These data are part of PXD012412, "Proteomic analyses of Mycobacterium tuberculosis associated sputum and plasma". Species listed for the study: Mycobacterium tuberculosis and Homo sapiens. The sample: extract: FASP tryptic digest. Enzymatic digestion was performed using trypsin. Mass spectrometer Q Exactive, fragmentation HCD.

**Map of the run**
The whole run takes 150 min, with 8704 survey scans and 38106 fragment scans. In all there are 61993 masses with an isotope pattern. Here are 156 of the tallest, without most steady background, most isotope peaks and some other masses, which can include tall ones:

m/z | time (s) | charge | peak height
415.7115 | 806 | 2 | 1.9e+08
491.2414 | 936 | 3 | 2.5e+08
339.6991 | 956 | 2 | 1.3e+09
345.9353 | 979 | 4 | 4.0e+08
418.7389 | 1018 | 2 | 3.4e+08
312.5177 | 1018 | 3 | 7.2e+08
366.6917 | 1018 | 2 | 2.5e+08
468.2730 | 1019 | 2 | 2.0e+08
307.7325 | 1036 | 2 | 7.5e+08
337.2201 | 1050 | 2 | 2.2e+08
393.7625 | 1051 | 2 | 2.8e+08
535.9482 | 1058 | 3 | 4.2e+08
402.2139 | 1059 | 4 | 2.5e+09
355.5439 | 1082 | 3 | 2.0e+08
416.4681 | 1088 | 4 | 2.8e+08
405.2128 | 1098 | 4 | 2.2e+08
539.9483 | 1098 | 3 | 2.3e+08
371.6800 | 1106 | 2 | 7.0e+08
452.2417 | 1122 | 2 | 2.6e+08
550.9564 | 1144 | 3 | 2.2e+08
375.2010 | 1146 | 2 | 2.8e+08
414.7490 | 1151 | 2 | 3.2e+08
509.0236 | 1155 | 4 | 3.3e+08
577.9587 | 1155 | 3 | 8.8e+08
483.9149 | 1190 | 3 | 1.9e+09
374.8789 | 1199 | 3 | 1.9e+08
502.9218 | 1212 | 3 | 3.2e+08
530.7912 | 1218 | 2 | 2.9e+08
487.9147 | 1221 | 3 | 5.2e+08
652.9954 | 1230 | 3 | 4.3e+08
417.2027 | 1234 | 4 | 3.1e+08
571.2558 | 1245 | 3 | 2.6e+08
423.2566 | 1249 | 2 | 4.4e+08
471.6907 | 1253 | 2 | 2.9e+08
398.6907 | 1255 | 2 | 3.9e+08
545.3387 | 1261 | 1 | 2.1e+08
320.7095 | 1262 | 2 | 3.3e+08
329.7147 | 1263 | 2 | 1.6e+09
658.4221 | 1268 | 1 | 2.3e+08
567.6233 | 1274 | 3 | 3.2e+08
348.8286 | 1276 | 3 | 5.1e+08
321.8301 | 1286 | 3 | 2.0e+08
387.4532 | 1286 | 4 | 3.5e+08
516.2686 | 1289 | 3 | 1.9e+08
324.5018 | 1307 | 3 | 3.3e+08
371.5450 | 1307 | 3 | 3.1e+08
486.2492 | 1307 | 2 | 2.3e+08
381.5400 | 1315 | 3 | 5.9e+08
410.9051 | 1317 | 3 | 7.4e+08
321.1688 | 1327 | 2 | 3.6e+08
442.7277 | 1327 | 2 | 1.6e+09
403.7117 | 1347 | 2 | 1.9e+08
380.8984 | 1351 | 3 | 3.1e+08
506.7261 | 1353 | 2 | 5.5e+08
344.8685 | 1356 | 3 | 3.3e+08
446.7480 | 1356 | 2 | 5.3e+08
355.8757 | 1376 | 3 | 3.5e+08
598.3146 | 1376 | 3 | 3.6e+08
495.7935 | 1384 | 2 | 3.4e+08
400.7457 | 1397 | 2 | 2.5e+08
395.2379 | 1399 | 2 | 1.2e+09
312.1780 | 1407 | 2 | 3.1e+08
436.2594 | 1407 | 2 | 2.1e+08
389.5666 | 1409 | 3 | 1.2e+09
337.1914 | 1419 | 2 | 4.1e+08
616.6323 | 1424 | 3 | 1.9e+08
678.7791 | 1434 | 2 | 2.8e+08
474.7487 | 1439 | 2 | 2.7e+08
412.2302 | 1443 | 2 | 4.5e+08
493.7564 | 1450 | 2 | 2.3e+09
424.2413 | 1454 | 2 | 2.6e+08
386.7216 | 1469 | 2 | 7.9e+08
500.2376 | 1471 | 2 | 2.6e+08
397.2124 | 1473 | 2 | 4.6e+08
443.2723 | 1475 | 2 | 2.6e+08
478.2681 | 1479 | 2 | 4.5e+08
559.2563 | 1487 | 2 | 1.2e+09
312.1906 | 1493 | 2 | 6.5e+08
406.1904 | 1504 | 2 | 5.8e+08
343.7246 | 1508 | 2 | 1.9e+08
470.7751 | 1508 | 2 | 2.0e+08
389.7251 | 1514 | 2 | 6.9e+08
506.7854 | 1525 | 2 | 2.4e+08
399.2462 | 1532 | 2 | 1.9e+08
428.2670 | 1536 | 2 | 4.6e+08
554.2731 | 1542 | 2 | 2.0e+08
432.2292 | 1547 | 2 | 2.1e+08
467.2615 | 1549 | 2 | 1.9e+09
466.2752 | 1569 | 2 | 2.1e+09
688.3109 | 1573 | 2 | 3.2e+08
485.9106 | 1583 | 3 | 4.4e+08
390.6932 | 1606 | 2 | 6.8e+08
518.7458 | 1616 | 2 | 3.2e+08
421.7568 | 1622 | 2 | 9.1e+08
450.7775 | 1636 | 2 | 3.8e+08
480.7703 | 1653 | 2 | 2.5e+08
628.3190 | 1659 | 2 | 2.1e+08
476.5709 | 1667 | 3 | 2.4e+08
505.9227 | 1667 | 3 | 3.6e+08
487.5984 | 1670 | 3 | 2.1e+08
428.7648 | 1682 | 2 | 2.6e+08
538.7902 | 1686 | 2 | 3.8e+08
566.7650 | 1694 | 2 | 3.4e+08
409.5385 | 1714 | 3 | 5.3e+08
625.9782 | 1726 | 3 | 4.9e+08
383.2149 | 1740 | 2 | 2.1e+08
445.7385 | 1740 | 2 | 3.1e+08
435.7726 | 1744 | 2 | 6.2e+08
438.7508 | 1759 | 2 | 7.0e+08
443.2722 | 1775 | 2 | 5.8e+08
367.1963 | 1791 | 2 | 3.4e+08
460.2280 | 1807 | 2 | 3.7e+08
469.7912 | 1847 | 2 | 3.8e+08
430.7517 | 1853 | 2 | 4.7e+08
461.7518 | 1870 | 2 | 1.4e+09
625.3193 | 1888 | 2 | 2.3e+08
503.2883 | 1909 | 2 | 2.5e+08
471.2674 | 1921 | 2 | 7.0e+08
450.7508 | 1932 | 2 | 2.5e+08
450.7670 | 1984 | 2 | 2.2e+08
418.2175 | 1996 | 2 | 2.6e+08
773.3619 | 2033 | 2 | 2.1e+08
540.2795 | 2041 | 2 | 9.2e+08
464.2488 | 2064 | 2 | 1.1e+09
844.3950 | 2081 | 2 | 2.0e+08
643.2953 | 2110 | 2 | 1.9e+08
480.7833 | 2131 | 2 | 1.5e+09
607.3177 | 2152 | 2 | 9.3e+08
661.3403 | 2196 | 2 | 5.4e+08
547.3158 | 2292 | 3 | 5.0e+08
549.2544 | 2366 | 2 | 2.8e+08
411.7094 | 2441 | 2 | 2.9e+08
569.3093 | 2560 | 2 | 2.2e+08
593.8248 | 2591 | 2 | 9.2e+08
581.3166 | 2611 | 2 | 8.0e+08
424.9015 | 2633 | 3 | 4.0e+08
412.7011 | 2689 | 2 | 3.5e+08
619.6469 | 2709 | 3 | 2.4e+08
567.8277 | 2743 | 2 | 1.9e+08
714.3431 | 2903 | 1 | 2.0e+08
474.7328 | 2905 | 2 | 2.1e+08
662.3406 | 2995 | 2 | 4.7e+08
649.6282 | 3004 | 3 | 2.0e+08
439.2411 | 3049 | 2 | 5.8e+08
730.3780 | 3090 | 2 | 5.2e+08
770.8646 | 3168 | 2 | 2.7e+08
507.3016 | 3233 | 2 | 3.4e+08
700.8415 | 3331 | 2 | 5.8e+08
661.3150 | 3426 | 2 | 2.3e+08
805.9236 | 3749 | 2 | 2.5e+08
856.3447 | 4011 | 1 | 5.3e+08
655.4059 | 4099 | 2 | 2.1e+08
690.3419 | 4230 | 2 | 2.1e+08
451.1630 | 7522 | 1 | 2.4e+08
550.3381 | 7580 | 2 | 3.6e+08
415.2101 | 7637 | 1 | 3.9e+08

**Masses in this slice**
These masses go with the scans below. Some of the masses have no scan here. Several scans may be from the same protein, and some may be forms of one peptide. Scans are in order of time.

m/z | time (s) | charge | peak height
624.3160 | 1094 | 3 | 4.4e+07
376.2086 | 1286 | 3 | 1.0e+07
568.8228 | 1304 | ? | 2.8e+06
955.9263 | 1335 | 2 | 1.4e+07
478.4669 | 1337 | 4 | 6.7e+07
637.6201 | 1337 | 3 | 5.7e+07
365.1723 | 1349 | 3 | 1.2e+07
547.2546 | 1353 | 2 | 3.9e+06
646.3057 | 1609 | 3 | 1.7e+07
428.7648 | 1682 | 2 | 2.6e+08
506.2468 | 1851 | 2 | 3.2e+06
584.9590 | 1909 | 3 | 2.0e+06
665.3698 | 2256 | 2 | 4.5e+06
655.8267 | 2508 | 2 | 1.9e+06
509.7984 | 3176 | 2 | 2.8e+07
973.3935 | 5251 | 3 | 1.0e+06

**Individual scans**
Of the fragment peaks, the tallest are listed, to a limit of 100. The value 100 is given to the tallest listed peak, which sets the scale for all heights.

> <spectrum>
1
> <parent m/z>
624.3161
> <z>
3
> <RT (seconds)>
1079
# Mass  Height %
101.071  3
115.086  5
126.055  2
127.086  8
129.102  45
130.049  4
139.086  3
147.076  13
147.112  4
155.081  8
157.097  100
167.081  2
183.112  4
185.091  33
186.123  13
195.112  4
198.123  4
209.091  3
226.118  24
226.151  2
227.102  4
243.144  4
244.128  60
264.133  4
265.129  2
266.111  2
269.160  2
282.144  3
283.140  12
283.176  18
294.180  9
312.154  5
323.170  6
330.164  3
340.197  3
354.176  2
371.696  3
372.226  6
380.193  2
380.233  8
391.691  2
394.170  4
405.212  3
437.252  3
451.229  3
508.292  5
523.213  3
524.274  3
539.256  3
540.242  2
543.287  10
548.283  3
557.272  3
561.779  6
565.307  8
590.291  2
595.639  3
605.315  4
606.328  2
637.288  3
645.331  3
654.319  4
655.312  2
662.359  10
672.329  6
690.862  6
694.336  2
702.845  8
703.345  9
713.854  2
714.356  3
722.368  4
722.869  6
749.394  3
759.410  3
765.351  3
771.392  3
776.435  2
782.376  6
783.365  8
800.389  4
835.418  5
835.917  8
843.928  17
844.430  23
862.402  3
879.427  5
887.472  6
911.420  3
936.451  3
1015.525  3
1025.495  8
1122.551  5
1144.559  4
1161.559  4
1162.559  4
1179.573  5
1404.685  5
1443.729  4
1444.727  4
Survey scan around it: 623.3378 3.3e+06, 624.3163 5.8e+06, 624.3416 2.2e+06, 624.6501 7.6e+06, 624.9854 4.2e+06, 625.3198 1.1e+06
Peak assignments: no assignments
Candidate sequences: unidentified

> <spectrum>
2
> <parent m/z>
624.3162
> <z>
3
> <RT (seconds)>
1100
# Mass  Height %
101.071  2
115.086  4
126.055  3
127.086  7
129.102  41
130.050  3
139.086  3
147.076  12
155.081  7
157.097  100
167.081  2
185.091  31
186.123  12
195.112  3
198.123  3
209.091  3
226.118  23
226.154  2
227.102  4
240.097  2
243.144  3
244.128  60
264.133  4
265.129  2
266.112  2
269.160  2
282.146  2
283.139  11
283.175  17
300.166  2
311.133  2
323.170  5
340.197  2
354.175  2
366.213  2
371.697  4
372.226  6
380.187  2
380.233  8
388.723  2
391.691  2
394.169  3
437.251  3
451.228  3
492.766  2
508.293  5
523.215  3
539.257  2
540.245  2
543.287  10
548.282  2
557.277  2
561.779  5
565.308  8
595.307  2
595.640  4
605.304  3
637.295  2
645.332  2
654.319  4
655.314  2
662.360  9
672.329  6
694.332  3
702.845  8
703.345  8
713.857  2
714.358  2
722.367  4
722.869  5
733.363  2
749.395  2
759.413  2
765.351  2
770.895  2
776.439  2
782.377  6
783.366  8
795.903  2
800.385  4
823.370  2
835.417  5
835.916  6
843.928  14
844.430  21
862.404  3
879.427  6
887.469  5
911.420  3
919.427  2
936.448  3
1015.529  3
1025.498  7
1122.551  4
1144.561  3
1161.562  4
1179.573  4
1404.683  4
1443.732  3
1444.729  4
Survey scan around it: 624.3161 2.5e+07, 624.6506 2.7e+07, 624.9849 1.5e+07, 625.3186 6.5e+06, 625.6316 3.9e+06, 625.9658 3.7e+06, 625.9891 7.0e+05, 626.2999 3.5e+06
Peak assignments: no assignments
Candidate sequences: not identified

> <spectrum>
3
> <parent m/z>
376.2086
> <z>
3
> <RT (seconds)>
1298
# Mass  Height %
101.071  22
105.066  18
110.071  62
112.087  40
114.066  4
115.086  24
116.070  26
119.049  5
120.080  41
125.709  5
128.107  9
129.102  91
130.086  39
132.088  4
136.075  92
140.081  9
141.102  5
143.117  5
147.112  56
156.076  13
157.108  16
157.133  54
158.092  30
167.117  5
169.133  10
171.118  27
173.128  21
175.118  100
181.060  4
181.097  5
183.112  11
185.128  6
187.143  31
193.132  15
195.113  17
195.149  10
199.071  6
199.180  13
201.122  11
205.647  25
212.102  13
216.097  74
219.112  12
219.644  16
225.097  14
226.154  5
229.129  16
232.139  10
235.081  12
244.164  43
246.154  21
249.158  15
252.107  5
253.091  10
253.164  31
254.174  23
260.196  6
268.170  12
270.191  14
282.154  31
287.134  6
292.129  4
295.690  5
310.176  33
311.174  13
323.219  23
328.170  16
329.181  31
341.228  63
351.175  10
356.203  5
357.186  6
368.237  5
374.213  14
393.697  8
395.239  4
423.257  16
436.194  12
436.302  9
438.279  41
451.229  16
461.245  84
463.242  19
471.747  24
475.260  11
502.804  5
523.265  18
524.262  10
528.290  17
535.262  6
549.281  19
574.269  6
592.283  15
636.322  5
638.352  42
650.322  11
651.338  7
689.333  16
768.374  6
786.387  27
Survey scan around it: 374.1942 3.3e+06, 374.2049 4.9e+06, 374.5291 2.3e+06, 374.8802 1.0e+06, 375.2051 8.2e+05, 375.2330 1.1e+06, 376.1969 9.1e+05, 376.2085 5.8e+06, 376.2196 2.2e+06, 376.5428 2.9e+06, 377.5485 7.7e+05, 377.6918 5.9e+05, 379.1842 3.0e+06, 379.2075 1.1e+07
Peak assignments:
m/z 101.07: immonium Q
m/z 112.09: immonium R-NH3
m/z 157.11: y1-H2O
m/z 157.13: a2
m/z 158.09: y1-NH3
m/z 167.12: b2-H2O
m/z 171.12: b3(2+)
m/z 175.12: y1
m/z 185.13: b2
m/z 219.64: b4(2+)
m/z 229.13: y2-NH3
m/z 246.15: y2
m/z 268.17: b5(2+)
m/z 287.13: internal SQA
m/z 323.22: b3-H2O
m/z 341.23: b3
m/z 356.20: y3-H2O
m/z 357.19: y3-NH3
m/z 374.21: y3
m/z 393.70: y7(2+)
m/z 438.28: b4
m/z 461.25: y4
m/z 471.75: y8(2+)
m/z 528.29: y9(2+)
m/z 574.27: y5-H2O
m/z 592.28: y5
m/z 689.33: y6
m/z 768.37: y7-H2O
m/z 786.39: y7
Candidate sequences:
* ALRPPMSQAR (prob. 99%)
Protein: Calcyphosin (CAPS, Q13938)

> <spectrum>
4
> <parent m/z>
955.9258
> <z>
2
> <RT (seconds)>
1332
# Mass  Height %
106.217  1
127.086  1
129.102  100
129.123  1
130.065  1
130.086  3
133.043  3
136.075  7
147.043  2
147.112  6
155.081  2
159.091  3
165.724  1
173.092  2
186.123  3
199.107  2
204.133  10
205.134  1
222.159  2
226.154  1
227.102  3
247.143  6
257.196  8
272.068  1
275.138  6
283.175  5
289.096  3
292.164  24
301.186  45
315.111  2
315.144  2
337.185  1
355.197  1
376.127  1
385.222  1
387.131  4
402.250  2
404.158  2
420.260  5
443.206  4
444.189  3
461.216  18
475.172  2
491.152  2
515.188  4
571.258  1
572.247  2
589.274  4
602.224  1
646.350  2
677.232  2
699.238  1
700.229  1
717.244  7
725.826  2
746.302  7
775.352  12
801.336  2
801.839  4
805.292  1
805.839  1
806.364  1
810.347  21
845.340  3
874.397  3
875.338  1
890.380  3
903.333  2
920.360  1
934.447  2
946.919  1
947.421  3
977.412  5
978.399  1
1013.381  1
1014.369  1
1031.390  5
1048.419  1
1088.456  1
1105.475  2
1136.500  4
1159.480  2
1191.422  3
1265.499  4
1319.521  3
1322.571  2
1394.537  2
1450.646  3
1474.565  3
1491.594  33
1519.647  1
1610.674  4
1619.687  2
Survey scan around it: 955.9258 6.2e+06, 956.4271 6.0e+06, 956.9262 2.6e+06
Peak assignments:
m/z 127.09: internal PG-CO
m/z 129.10: y1-H2O
m/z 130.09: y1-NH3
m/z 133.04: immonium C(cam)
m/z 136.08: immonium Y
m/z 147.11: y1
m/z 155.08: internal PG
m/z 159.09: immonium W
m/z 186.12: y2-H2O
m/z 199.11: internal PE-CO
m/z 204.13: y2
m/z 205.13: y2 13C
m/z 226.15: internal KP
m/z 227.10: internal PE
m/z 257.20: internal KK
m/z 275.14: b2-NH3
m/z 283.18: y3-H2O
m/z 289.10: internal C[Carbamidomethyl]Q
m/z 292.16: b2
m/z 301.19: y3
m/z 315.11: internal C[Carbamidomethyl]PG
m/z 315.14: internal WQ
m/z 337.19: internal KPE-H2O
m/z 355.20: internal KPE
m/z 376.13: internal C[Carbamidomethyl]QS
m/z 387.13: internal PEC[Carbamidomethyl]
m/z 402.25: b3-H2O
m/z 420.26: b3
m/z 443.21: y4-H2O
m/z 444.19: y4-NH3
m/z 461.22: y4
m/z 475.17: internal WQC[Carbamidomethyl]
m/z 491.15: internal C[Carbamidomethyl]QSD
m/z 515.19: internal PEC[Carbamidomethyl]Q
m/z 572.25: y5-NH3
m/z 589.27: y5
m/z 602.22: internal PEC[Carbamidomethyl]QS
m/z 646.35: b5
m/z 717.24: internal PEC[Carbamidomethyl]QSD
m/z 725.83: b11(2+)
m/z 746.30: y12(2+)
m/z 775.35: y6
m/z 801.34: y13-H2O(2+)
m/z 801.84: y13-NH3(2+)
m/z 805.84: b12(2+)
m/z 810.35: y13(2+)
m/z 874.40: y14(2+)
m/z 890.38: y7
m/z 934.45: b7
m/z 946.92: precursor-H2O(2+)
m/z 947.42: precursor-NH3(2+)
m/z 977.41: y8
m/z 1105.48: y9
m/z 1136.50: b9
m/z 1265.50: y10
m/z 1322.57: b10
m/z 1394.54: y11
m/z 1450.65: b11
m/z 1474.57: y12-NH3
m/z 1491.59: y12
m/z 1610.67: b12
m/z 1619.69: y13
Candidate sequences:
* YKKPEC[Carbamidomethyl]QSDWQC[Carbamidomethyl]PGK (prob. 99%)
Protein: Antileukoproteinase (SLPI, P03973)

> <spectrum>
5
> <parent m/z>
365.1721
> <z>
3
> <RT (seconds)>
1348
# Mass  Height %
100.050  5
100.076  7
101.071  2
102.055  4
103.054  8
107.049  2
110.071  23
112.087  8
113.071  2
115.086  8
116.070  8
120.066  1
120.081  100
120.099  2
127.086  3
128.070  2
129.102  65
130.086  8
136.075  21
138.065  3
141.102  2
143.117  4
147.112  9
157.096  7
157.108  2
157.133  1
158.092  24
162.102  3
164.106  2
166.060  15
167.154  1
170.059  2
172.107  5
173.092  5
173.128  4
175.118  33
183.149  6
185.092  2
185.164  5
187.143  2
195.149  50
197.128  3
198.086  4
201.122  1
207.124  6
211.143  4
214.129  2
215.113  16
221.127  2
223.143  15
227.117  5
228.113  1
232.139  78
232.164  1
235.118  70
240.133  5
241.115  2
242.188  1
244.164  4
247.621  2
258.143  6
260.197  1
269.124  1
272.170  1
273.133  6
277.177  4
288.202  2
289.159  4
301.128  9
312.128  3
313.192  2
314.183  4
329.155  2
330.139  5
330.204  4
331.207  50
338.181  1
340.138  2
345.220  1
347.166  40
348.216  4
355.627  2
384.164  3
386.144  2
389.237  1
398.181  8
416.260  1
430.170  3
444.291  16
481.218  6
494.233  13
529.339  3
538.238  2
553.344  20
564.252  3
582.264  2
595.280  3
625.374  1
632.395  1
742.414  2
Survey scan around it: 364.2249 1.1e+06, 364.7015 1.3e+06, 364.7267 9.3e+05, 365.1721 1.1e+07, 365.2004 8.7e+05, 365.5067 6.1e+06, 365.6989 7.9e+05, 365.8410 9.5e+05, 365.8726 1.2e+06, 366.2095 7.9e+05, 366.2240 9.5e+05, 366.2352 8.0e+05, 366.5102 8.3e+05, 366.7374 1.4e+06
Peak assignments:
m/z 110.07: immonium H
m/z 112.09: immonium R-NH3
m/z 120.08: immonium F
m/z 136.08: immonium Y
m/z 157.11: y1-H2O
m/z 158.09: y1-NH3
m/z 175.12: y1
m/z 207.12: a2
m/z 214.13: y2-H2O
m/z 215.11: y2-NH3
m/z 232.14: y2
m/z 235.12: b2
m/z 241.12: b4-H2O(2+)
m/z 247.62: y4(2+)
m/z 273.13: internal HY-CO
m/z 301.13: internal HY
m/z 329.16: y3-H2O
m/z 330.14: y3-NH3
m/z 347.17: y3
m/z 398.18: b3
m/z 481.22: b4-H2O
m/z 494.23: y4
m/z 582.26: b5-H2O
m/z 595.28: y5
Candidate sequences:
* PHYTTFDGR (prob. 99%)
Protein: IgGFc-binding protein (FCGBP, Q9Y6R7)

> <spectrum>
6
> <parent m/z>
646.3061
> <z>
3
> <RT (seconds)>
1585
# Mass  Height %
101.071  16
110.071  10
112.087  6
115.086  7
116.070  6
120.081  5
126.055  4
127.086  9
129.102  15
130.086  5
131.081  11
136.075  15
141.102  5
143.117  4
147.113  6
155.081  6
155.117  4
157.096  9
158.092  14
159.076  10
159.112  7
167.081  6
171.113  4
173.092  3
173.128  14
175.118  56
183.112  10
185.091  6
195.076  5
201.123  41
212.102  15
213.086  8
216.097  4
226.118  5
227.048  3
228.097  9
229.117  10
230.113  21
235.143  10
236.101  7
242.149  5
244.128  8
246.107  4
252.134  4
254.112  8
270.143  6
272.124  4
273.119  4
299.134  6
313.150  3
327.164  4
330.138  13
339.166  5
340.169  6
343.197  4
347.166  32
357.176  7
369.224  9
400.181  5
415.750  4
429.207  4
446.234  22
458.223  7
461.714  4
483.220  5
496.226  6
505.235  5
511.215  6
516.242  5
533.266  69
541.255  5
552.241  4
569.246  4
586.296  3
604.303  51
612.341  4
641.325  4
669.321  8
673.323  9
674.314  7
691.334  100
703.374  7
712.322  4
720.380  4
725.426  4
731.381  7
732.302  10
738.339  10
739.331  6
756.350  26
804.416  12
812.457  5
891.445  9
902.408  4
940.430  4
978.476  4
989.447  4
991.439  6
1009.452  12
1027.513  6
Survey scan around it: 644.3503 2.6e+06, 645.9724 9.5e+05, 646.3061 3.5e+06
Peak assignments: no assignments
Candidate sequences: no reliable match

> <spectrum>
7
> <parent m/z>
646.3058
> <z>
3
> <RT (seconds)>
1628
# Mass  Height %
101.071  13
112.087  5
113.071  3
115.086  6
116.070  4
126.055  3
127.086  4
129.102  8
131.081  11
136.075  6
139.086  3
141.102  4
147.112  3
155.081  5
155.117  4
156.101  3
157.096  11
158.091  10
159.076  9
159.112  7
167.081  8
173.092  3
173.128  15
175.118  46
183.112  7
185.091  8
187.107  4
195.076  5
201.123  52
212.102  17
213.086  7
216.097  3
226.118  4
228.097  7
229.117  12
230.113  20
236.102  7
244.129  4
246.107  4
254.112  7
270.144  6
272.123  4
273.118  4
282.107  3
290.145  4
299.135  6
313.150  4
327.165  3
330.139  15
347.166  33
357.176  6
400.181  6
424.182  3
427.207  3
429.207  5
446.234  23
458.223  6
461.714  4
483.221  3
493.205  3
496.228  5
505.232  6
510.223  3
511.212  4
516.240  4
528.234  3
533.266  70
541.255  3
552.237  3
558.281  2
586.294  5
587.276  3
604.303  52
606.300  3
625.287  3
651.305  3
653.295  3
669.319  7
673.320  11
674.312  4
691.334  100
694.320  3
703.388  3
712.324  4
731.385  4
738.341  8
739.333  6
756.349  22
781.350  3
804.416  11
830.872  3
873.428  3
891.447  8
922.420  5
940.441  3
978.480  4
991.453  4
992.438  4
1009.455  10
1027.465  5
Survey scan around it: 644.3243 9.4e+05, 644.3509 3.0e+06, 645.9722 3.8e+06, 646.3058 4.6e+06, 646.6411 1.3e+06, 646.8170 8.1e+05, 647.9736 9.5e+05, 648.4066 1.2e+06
Peak assignments: no assignments
Candidate sequences: no peptide assigned

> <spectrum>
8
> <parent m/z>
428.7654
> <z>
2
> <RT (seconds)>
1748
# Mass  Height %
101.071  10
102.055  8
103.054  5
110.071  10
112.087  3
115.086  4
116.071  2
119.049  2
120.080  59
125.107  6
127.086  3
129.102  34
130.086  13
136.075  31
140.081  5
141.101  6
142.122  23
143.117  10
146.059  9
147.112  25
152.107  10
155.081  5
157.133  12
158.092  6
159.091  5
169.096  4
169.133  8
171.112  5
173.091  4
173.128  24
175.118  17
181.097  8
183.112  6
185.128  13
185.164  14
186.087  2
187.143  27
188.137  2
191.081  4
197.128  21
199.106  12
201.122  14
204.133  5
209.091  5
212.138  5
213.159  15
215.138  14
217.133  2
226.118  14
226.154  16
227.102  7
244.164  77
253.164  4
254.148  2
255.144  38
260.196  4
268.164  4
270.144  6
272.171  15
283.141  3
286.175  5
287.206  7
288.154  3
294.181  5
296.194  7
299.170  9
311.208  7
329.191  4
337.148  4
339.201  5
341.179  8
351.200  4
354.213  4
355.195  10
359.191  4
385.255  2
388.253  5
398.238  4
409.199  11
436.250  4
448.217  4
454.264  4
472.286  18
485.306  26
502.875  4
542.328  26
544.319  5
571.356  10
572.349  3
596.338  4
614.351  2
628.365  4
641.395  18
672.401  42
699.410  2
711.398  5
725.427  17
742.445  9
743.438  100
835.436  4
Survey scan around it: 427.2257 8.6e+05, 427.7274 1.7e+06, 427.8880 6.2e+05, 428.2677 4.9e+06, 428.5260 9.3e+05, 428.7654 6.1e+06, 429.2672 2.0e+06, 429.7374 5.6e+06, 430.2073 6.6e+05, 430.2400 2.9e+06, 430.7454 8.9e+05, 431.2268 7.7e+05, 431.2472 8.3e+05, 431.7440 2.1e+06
Peak assignments:
m/z 112.09: immonium R-NH3
m/z 157.13: a2
m/z 158.09: y1-NH3
m/z 175.12: y1
m/z 185.13: b2
m/z 244.16: a3
m/z 254.15: b3-H2O
m/z 270.14: internal SLS-H2O
m/z 288.15: internal SLS
m/z 359.19: internal ASLS
m/z 385.26: y3
m/z 454.26: b5-H2O
m/z 672.40: y6
m/z 725.43: y7-H2O
m/z 743.44: y7
Candidate sequences:
* LASLSPLR (prob. 70%)
* VTIASLPR (prob. 20%)
Protein: Protein FAM90A20 (FAM90A20, A6NIJ5) (or a close relative), if the peptide is right

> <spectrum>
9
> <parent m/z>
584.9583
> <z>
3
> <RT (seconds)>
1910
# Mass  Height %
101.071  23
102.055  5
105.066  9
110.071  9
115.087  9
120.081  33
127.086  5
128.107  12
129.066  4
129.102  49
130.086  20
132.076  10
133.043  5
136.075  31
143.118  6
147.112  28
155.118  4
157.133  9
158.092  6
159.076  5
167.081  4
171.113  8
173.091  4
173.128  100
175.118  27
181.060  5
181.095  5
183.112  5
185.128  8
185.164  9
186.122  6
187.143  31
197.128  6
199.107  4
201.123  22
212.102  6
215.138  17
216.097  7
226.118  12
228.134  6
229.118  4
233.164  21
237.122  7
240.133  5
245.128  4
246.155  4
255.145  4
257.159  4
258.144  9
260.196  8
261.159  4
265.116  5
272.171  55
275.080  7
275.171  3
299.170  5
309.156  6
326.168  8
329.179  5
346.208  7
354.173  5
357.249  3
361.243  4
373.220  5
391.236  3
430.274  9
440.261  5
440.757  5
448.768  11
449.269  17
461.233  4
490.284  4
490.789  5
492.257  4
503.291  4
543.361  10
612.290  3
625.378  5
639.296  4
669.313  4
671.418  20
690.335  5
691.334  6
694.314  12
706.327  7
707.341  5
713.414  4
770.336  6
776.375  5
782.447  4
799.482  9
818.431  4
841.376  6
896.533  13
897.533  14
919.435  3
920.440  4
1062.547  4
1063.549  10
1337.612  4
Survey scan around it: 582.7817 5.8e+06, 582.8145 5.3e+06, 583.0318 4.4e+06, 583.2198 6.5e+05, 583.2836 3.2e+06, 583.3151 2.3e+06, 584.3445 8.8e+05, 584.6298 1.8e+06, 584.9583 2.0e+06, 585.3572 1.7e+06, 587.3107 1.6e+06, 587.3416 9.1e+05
Peak assignments:
m/z 102.06: immonium E
m/z 136.08: immonium Y
m/z 158.09: y1-NH3
m/z 173.13: a2
m/z 175.12: y1
m/z 183.11: b2-H2O
m/z 201.12: b2
m/z 240.13: internal ISG-H2O
m/z 246.16: y2
m/z 258.14: internal ISG
m/z 329.18: internal SGLA
m/z 503.29: y5
m/z 1337.61: b12
Candidate sequences:
* LSTLEYDGEEISGLAR (prob. 90%)
Protein: Semaphorin-6D (SEMA6D, Q8NFY4)

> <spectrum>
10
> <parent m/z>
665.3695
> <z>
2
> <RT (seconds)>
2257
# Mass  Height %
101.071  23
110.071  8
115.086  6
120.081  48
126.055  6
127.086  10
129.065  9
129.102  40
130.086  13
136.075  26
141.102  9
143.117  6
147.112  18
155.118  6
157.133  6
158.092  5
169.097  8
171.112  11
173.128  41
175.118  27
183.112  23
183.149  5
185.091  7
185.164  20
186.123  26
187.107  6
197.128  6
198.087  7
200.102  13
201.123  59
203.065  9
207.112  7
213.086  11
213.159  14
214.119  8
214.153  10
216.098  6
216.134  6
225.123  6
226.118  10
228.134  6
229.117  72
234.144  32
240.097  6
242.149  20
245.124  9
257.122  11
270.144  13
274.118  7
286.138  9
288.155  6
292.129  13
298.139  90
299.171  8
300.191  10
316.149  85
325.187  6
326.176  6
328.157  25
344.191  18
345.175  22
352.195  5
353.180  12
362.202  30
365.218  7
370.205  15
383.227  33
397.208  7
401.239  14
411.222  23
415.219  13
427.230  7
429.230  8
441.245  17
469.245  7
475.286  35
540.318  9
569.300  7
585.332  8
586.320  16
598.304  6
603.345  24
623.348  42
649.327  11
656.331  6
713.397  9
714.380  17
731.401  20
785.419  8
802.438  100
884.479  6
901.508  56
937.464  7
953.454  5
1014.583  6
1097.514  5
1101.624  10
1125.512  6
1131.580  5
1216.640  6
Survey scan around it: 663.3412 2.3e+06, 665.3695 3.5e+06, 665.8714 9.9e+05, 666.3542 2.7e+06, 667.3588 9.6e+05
Peak assignments:
m/z 101.07: immonium Q
m/z 129.10: y1-H2O
m/z 130.09: y1-NH3
m/z 143.12: internal VA-CO
m/z 147.11: y1
m/z 171.11: internal VA
m/z 185.16: internal LV-CO
m/z 198.09: internal QS-H2O
m/z 200.10: internal AQ
m/z 201.12: a2
m/z 203.07: internal DS
m/z 213.16: internal LV
m/z 214.15: internal QL-CO
m/z 216.10: internal QS
m/z 216.13: y2-H2O
m/z 229.12: b2
m/z 234.14: y2
m/z 242.15: internal QL
m/z 257.12: internal QQ
m/z 288.16: a3
m/z 298.14: b3-H2O
m/z 299.17: internal VAQ
m/z 300.19: internal SLV
m/z 316.15: b3
m/z 328.16: internal AQQ
m/z 344.19: y3-H2O
m/z 345.18: y3-NH3
m/z 362.20: y3
m/z 370.21: internal QQL
m/z 401.24: a4
m/z 411.22: b4-H2O
m/z 415.22: internal DSLV
m/z 427.23: internal VAQQ
m/z 429.23: b4
m/z 441.25: internal AQQL
m/z 475.29: y4
m/z 585.33: y5-H2O
m/z 586.32: y5-NH3
m/z 603.35: y5
m/z 713.40: y6-H2O
m/z 714.38: y6-NH3
m/z 731.40: y6
m/z 785.42: y7-NH3
m/z 802.44: y7
m/z 884.48: y8-NH3
m/z 901.51: y8
m/z 1014.58: y9
m/z 1101.62: y10
m/z 1216.64: y11
Candidate sequences:
* LDSLVAQQLQSK (prob. 99%)
Protein: IgGFc-binding protein (FCGBP, Q9Y6R7)

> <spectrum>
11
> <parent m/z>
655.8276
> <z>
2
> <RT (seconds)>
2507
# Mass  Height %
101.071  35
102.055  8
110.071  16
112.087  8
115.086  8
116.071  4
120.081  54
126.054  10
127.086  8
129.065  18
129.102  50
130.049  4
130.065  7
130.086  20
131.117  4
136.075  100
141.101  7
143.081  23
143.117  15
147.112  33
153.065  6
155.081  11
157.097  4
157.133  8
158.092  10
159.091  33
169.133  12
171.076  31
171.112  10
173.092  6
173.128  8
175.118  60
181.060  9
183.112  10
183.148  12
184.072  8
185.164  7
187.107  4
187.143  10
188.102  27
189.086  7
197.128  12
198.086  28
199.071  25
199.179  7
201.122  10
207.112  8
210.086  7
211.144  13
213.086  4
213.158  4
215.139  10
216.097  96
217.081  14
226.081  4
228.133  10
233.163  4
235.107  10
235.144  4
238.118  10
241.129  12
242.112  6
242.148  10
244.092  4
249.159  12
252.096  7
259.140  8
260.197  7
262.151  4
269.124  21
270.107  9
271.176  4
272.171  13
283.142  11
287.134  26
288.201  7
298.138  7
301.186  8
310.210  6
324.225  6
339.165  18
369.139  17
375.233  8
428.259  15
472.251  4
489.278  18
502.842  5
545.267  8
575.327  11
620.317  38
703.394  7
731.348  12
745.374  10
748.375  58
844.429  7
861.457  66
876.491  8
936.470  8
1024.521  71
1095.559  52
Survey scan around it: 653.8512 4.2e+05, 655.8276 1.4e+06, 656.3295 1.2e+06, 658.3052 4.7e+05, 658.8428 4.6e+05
Peak assignments:
m/z 102.06: immonium E
m/z 112.09: immonium R-NH3
m/z 136.08: immonium Y
m/z 158.09: y1-NH3
m/z 159.09: immonium W
m/z 175.12: y1
m/z 188.10: a3
m/z 198.09: b3-H2O
m/z 216.10: b3
m/z 271.18: y2-NH3
m/z 288.20: y2
m/z 545.27: b6
m/z 731.35: b7
m/z 748.38: y5-H2O
m/z 1095.56: y8
Candidate sequences:
* TGGVTEWYELR (prob. 35%)
Protein: Calpain-1 catalytic subunit (CAPN1, P07384), if the peptide is right

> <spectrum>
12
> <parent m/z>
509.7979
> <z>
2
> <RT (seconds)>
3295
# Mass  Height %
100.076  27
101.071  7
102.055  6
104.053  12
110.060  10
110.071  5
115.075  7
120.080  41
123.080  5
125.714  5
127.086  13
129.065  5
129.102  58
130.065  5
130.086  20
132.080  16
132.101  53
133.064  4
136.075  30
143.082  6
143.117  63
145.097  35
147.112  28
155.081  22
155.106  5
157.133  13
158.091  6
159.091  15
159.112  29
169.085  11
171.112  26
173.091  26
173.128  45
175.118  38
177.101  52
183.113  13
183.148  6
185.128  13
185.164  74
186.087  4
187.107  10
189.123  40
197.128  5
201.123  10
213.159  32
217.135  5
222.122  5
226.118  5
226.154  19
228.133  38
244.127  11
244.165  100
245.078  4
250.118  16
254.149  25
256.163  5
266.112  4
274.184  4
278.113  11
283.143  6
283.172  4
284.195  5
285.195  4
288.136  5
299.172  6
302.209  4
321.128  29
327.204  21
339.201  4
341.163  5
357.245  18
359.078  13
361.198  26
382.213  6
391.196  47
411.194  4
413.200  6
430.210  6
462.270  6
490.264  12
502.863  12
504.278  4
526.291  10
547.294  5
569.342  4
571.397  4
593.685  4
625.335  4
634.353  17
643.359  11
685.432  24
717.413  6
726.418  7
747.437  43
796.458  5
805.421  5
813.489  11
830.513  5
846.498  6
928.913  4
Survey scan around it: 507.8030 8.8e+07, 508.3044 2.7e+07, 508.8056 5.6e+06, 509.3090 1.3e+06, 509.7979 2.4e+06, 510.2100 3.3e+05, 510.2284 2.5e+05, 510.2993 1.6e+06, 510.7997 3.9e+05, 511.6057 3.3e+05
Peak assignments:
m/z 129.10: y1-H2O
m/z 130.09: y1-NH3
m/z 136.08: immonium Y
m/z 145.10: a2
m/z 147.11: y1
m/z 155.08: b2-H2O
m/z 173.09: b2
m/z 226.15: y2-H2O
m/z 244.17: y2
m/z 254.15: b3-H2O
m/z 327.20: internal VLN
m/z 357.25: y3
m/z 391.20: internal LNY
m/z 490.26: internal VLNY
m/z 504.28: internal LNYL
m/z 634.35: y5
m/z 747.44: y6
m/z 846.50: y7
Candidate sequences:
* ATVLNYLPK (prob. 99%)
Protein: Alpha-2-macroglobulin (A2M, P01023) (or a close relative)

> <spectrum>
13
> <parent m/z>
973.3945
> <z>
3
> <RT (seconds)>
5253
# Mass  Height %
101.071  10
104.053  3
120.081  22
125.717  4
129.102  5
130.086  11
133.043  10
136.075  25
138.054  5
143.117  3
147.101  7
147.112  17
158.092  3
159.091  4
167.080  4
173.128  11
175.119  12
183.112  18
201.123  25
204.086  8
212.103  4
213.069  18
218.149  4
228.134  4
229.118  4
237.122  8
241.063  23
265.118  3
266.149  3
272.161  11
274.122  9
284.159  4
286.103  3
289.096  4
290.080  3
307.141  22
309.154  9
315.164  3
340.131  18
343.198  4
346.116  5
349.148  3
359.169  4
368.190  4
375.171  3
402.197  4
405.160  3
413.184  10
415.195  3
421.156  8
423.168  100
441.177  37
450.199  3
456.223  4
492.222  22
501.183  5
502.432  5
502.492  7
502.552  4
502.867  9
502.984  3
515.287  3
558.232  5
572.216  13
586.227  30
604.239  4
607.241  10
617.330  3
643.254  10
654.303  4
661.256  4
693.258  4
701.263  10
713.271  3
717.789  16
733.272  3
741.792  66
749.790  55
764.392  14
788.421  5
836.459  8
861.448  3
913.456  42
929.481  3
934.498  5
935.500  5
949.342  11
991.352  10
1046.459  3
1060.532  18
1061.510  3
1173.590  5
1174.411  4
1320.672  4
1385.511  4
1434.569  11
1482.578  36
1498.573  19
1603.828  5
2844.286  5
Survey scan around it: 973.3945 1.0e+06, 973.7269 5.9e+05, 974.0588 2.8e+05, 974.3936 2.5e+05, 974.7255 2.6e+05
Peak assignments:
m/z 101.07: immonium Q
m/z 104.05: immonium M
m/z 120.08: immonium F
m/z 129.10: y1-H2O
m/z 130.09: y1-NH3
m/z 133.04: immonium C(cam)
m/z 136.08: immonium Y
m/z 147.11: y1
m/z 173.13: internal VT-CO
m/z 183.11: internal VT-H2O
m/z 201.12: internal VT
m/z 212.10: internal NP
m/z 213.07: a2
m/z 228.13: internal LN
m/z 237.12: internal TY-CO
m/z 241.06: b2
m/z 265.12: internal TY
m/z 274.12: internal C[Carbamidomethyl]L
m/z 289.10: internal QC[Carbamidomethyl]
m/z 290.08: internal C[Carbamidomethyl]E
m/z 307.14: y2
m/z 309.15: internal NPP
m/z 340.13: b3
m/z 346.12: internal GQC[Carbamidomethyl]
m/z 349.15: internal YGQ
m/z 359.17: internal PNF
m/z 413.18: a4
m/z 421.16: internal C[Carbamidomethyl]LM[Oxidation]
m/z 423.17: b4-H2O
m/z 441.18: b4
m/z 456.22: internal PPNF
m/z 492.22: y4
m/z 586.23: b5-H2O
m/z 604.24: b5
m/z 607.24: y5
m/z 643.25: b6-H2O
m/z 661.26: b6
m/z 693.26: y11(2+)
m/z 733.27: y12-NH3(2+)
m/z 741.79: y12(2+)
m/z 949.34: b8
m/z 1174.41: y9
m/z 1385.51: y11
m/z 1482.58: y12
Candidate sequences:
* C[Pyro-carbamidomethyl]PVTYGQC[Carbamidomethyl]LM[Oxidation]LNPPNFC[Carbamidomethyl]EMDGQC[Carbamidomethyl]K (prob. 75%)
Protein: Antileukoproteinase (SLPI, P03973), if the peptide is right

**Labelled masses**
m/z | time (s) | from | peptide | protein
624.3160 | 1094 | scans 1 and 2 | unassigned | -
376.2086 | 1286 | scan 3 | ALRPPMSQAR | CAPS
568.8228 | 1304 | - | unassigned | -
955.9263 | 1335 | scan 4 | YKKPEC[Carbamidomethyl]QSDWQC[Carbamidomethyl]PGK | SLPI
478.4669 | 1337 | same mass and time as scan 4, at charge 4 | YKKPEC[Carbamidomethyl]QSDWQC[Carbamidomethyl]PGK | SLPI
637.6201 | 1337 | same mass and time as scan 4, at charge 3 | YKKPEC[Carbamidomethyl]QSDWQC[Carbamidomethyl]PGK | SLPI
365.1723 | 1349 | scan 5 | PHYTTFDGR | FCGBP
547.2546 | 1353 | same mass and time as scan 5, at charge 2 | PHYTTFDGR | FCGBP
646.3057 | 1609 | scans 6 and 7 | unassigned | -
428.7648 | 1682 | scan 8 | LASLSPLR (uncertain) | FAM90A20 (or a close relative), if the peptide is right
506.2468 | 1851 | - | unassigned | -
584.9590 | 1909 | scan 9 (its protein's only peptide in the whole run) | LSTLEYDGEEISGLAR | SEMA6D (rests on one peptide)
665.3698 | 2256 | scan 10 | LDSLVAQQLQSK | FCGBP
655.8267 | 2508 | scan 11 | TGGVTEWYELR (only a guess) | CAPN1, if the peptide is right
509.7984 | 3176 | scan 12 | ATVLNYLPK | A2M (or a close relative)
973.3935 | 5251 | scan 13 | C[Pyro-carbamidomethyl]PVTYGQC[Carbamidomethyl]LM[Oxidation]LNPPNFC[Carbamidomethyl]EMDGQC[Carbamidomethyl]K (uncertain) | SLPI, if the peptide is right

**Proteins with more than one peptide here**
- Scans 5 and 10: 2 peptides of IgGFc-binding protein (FCGBP, Q9Y6R7). These scans cover residues 478-486 and 1051-1062 of its 5405 residues.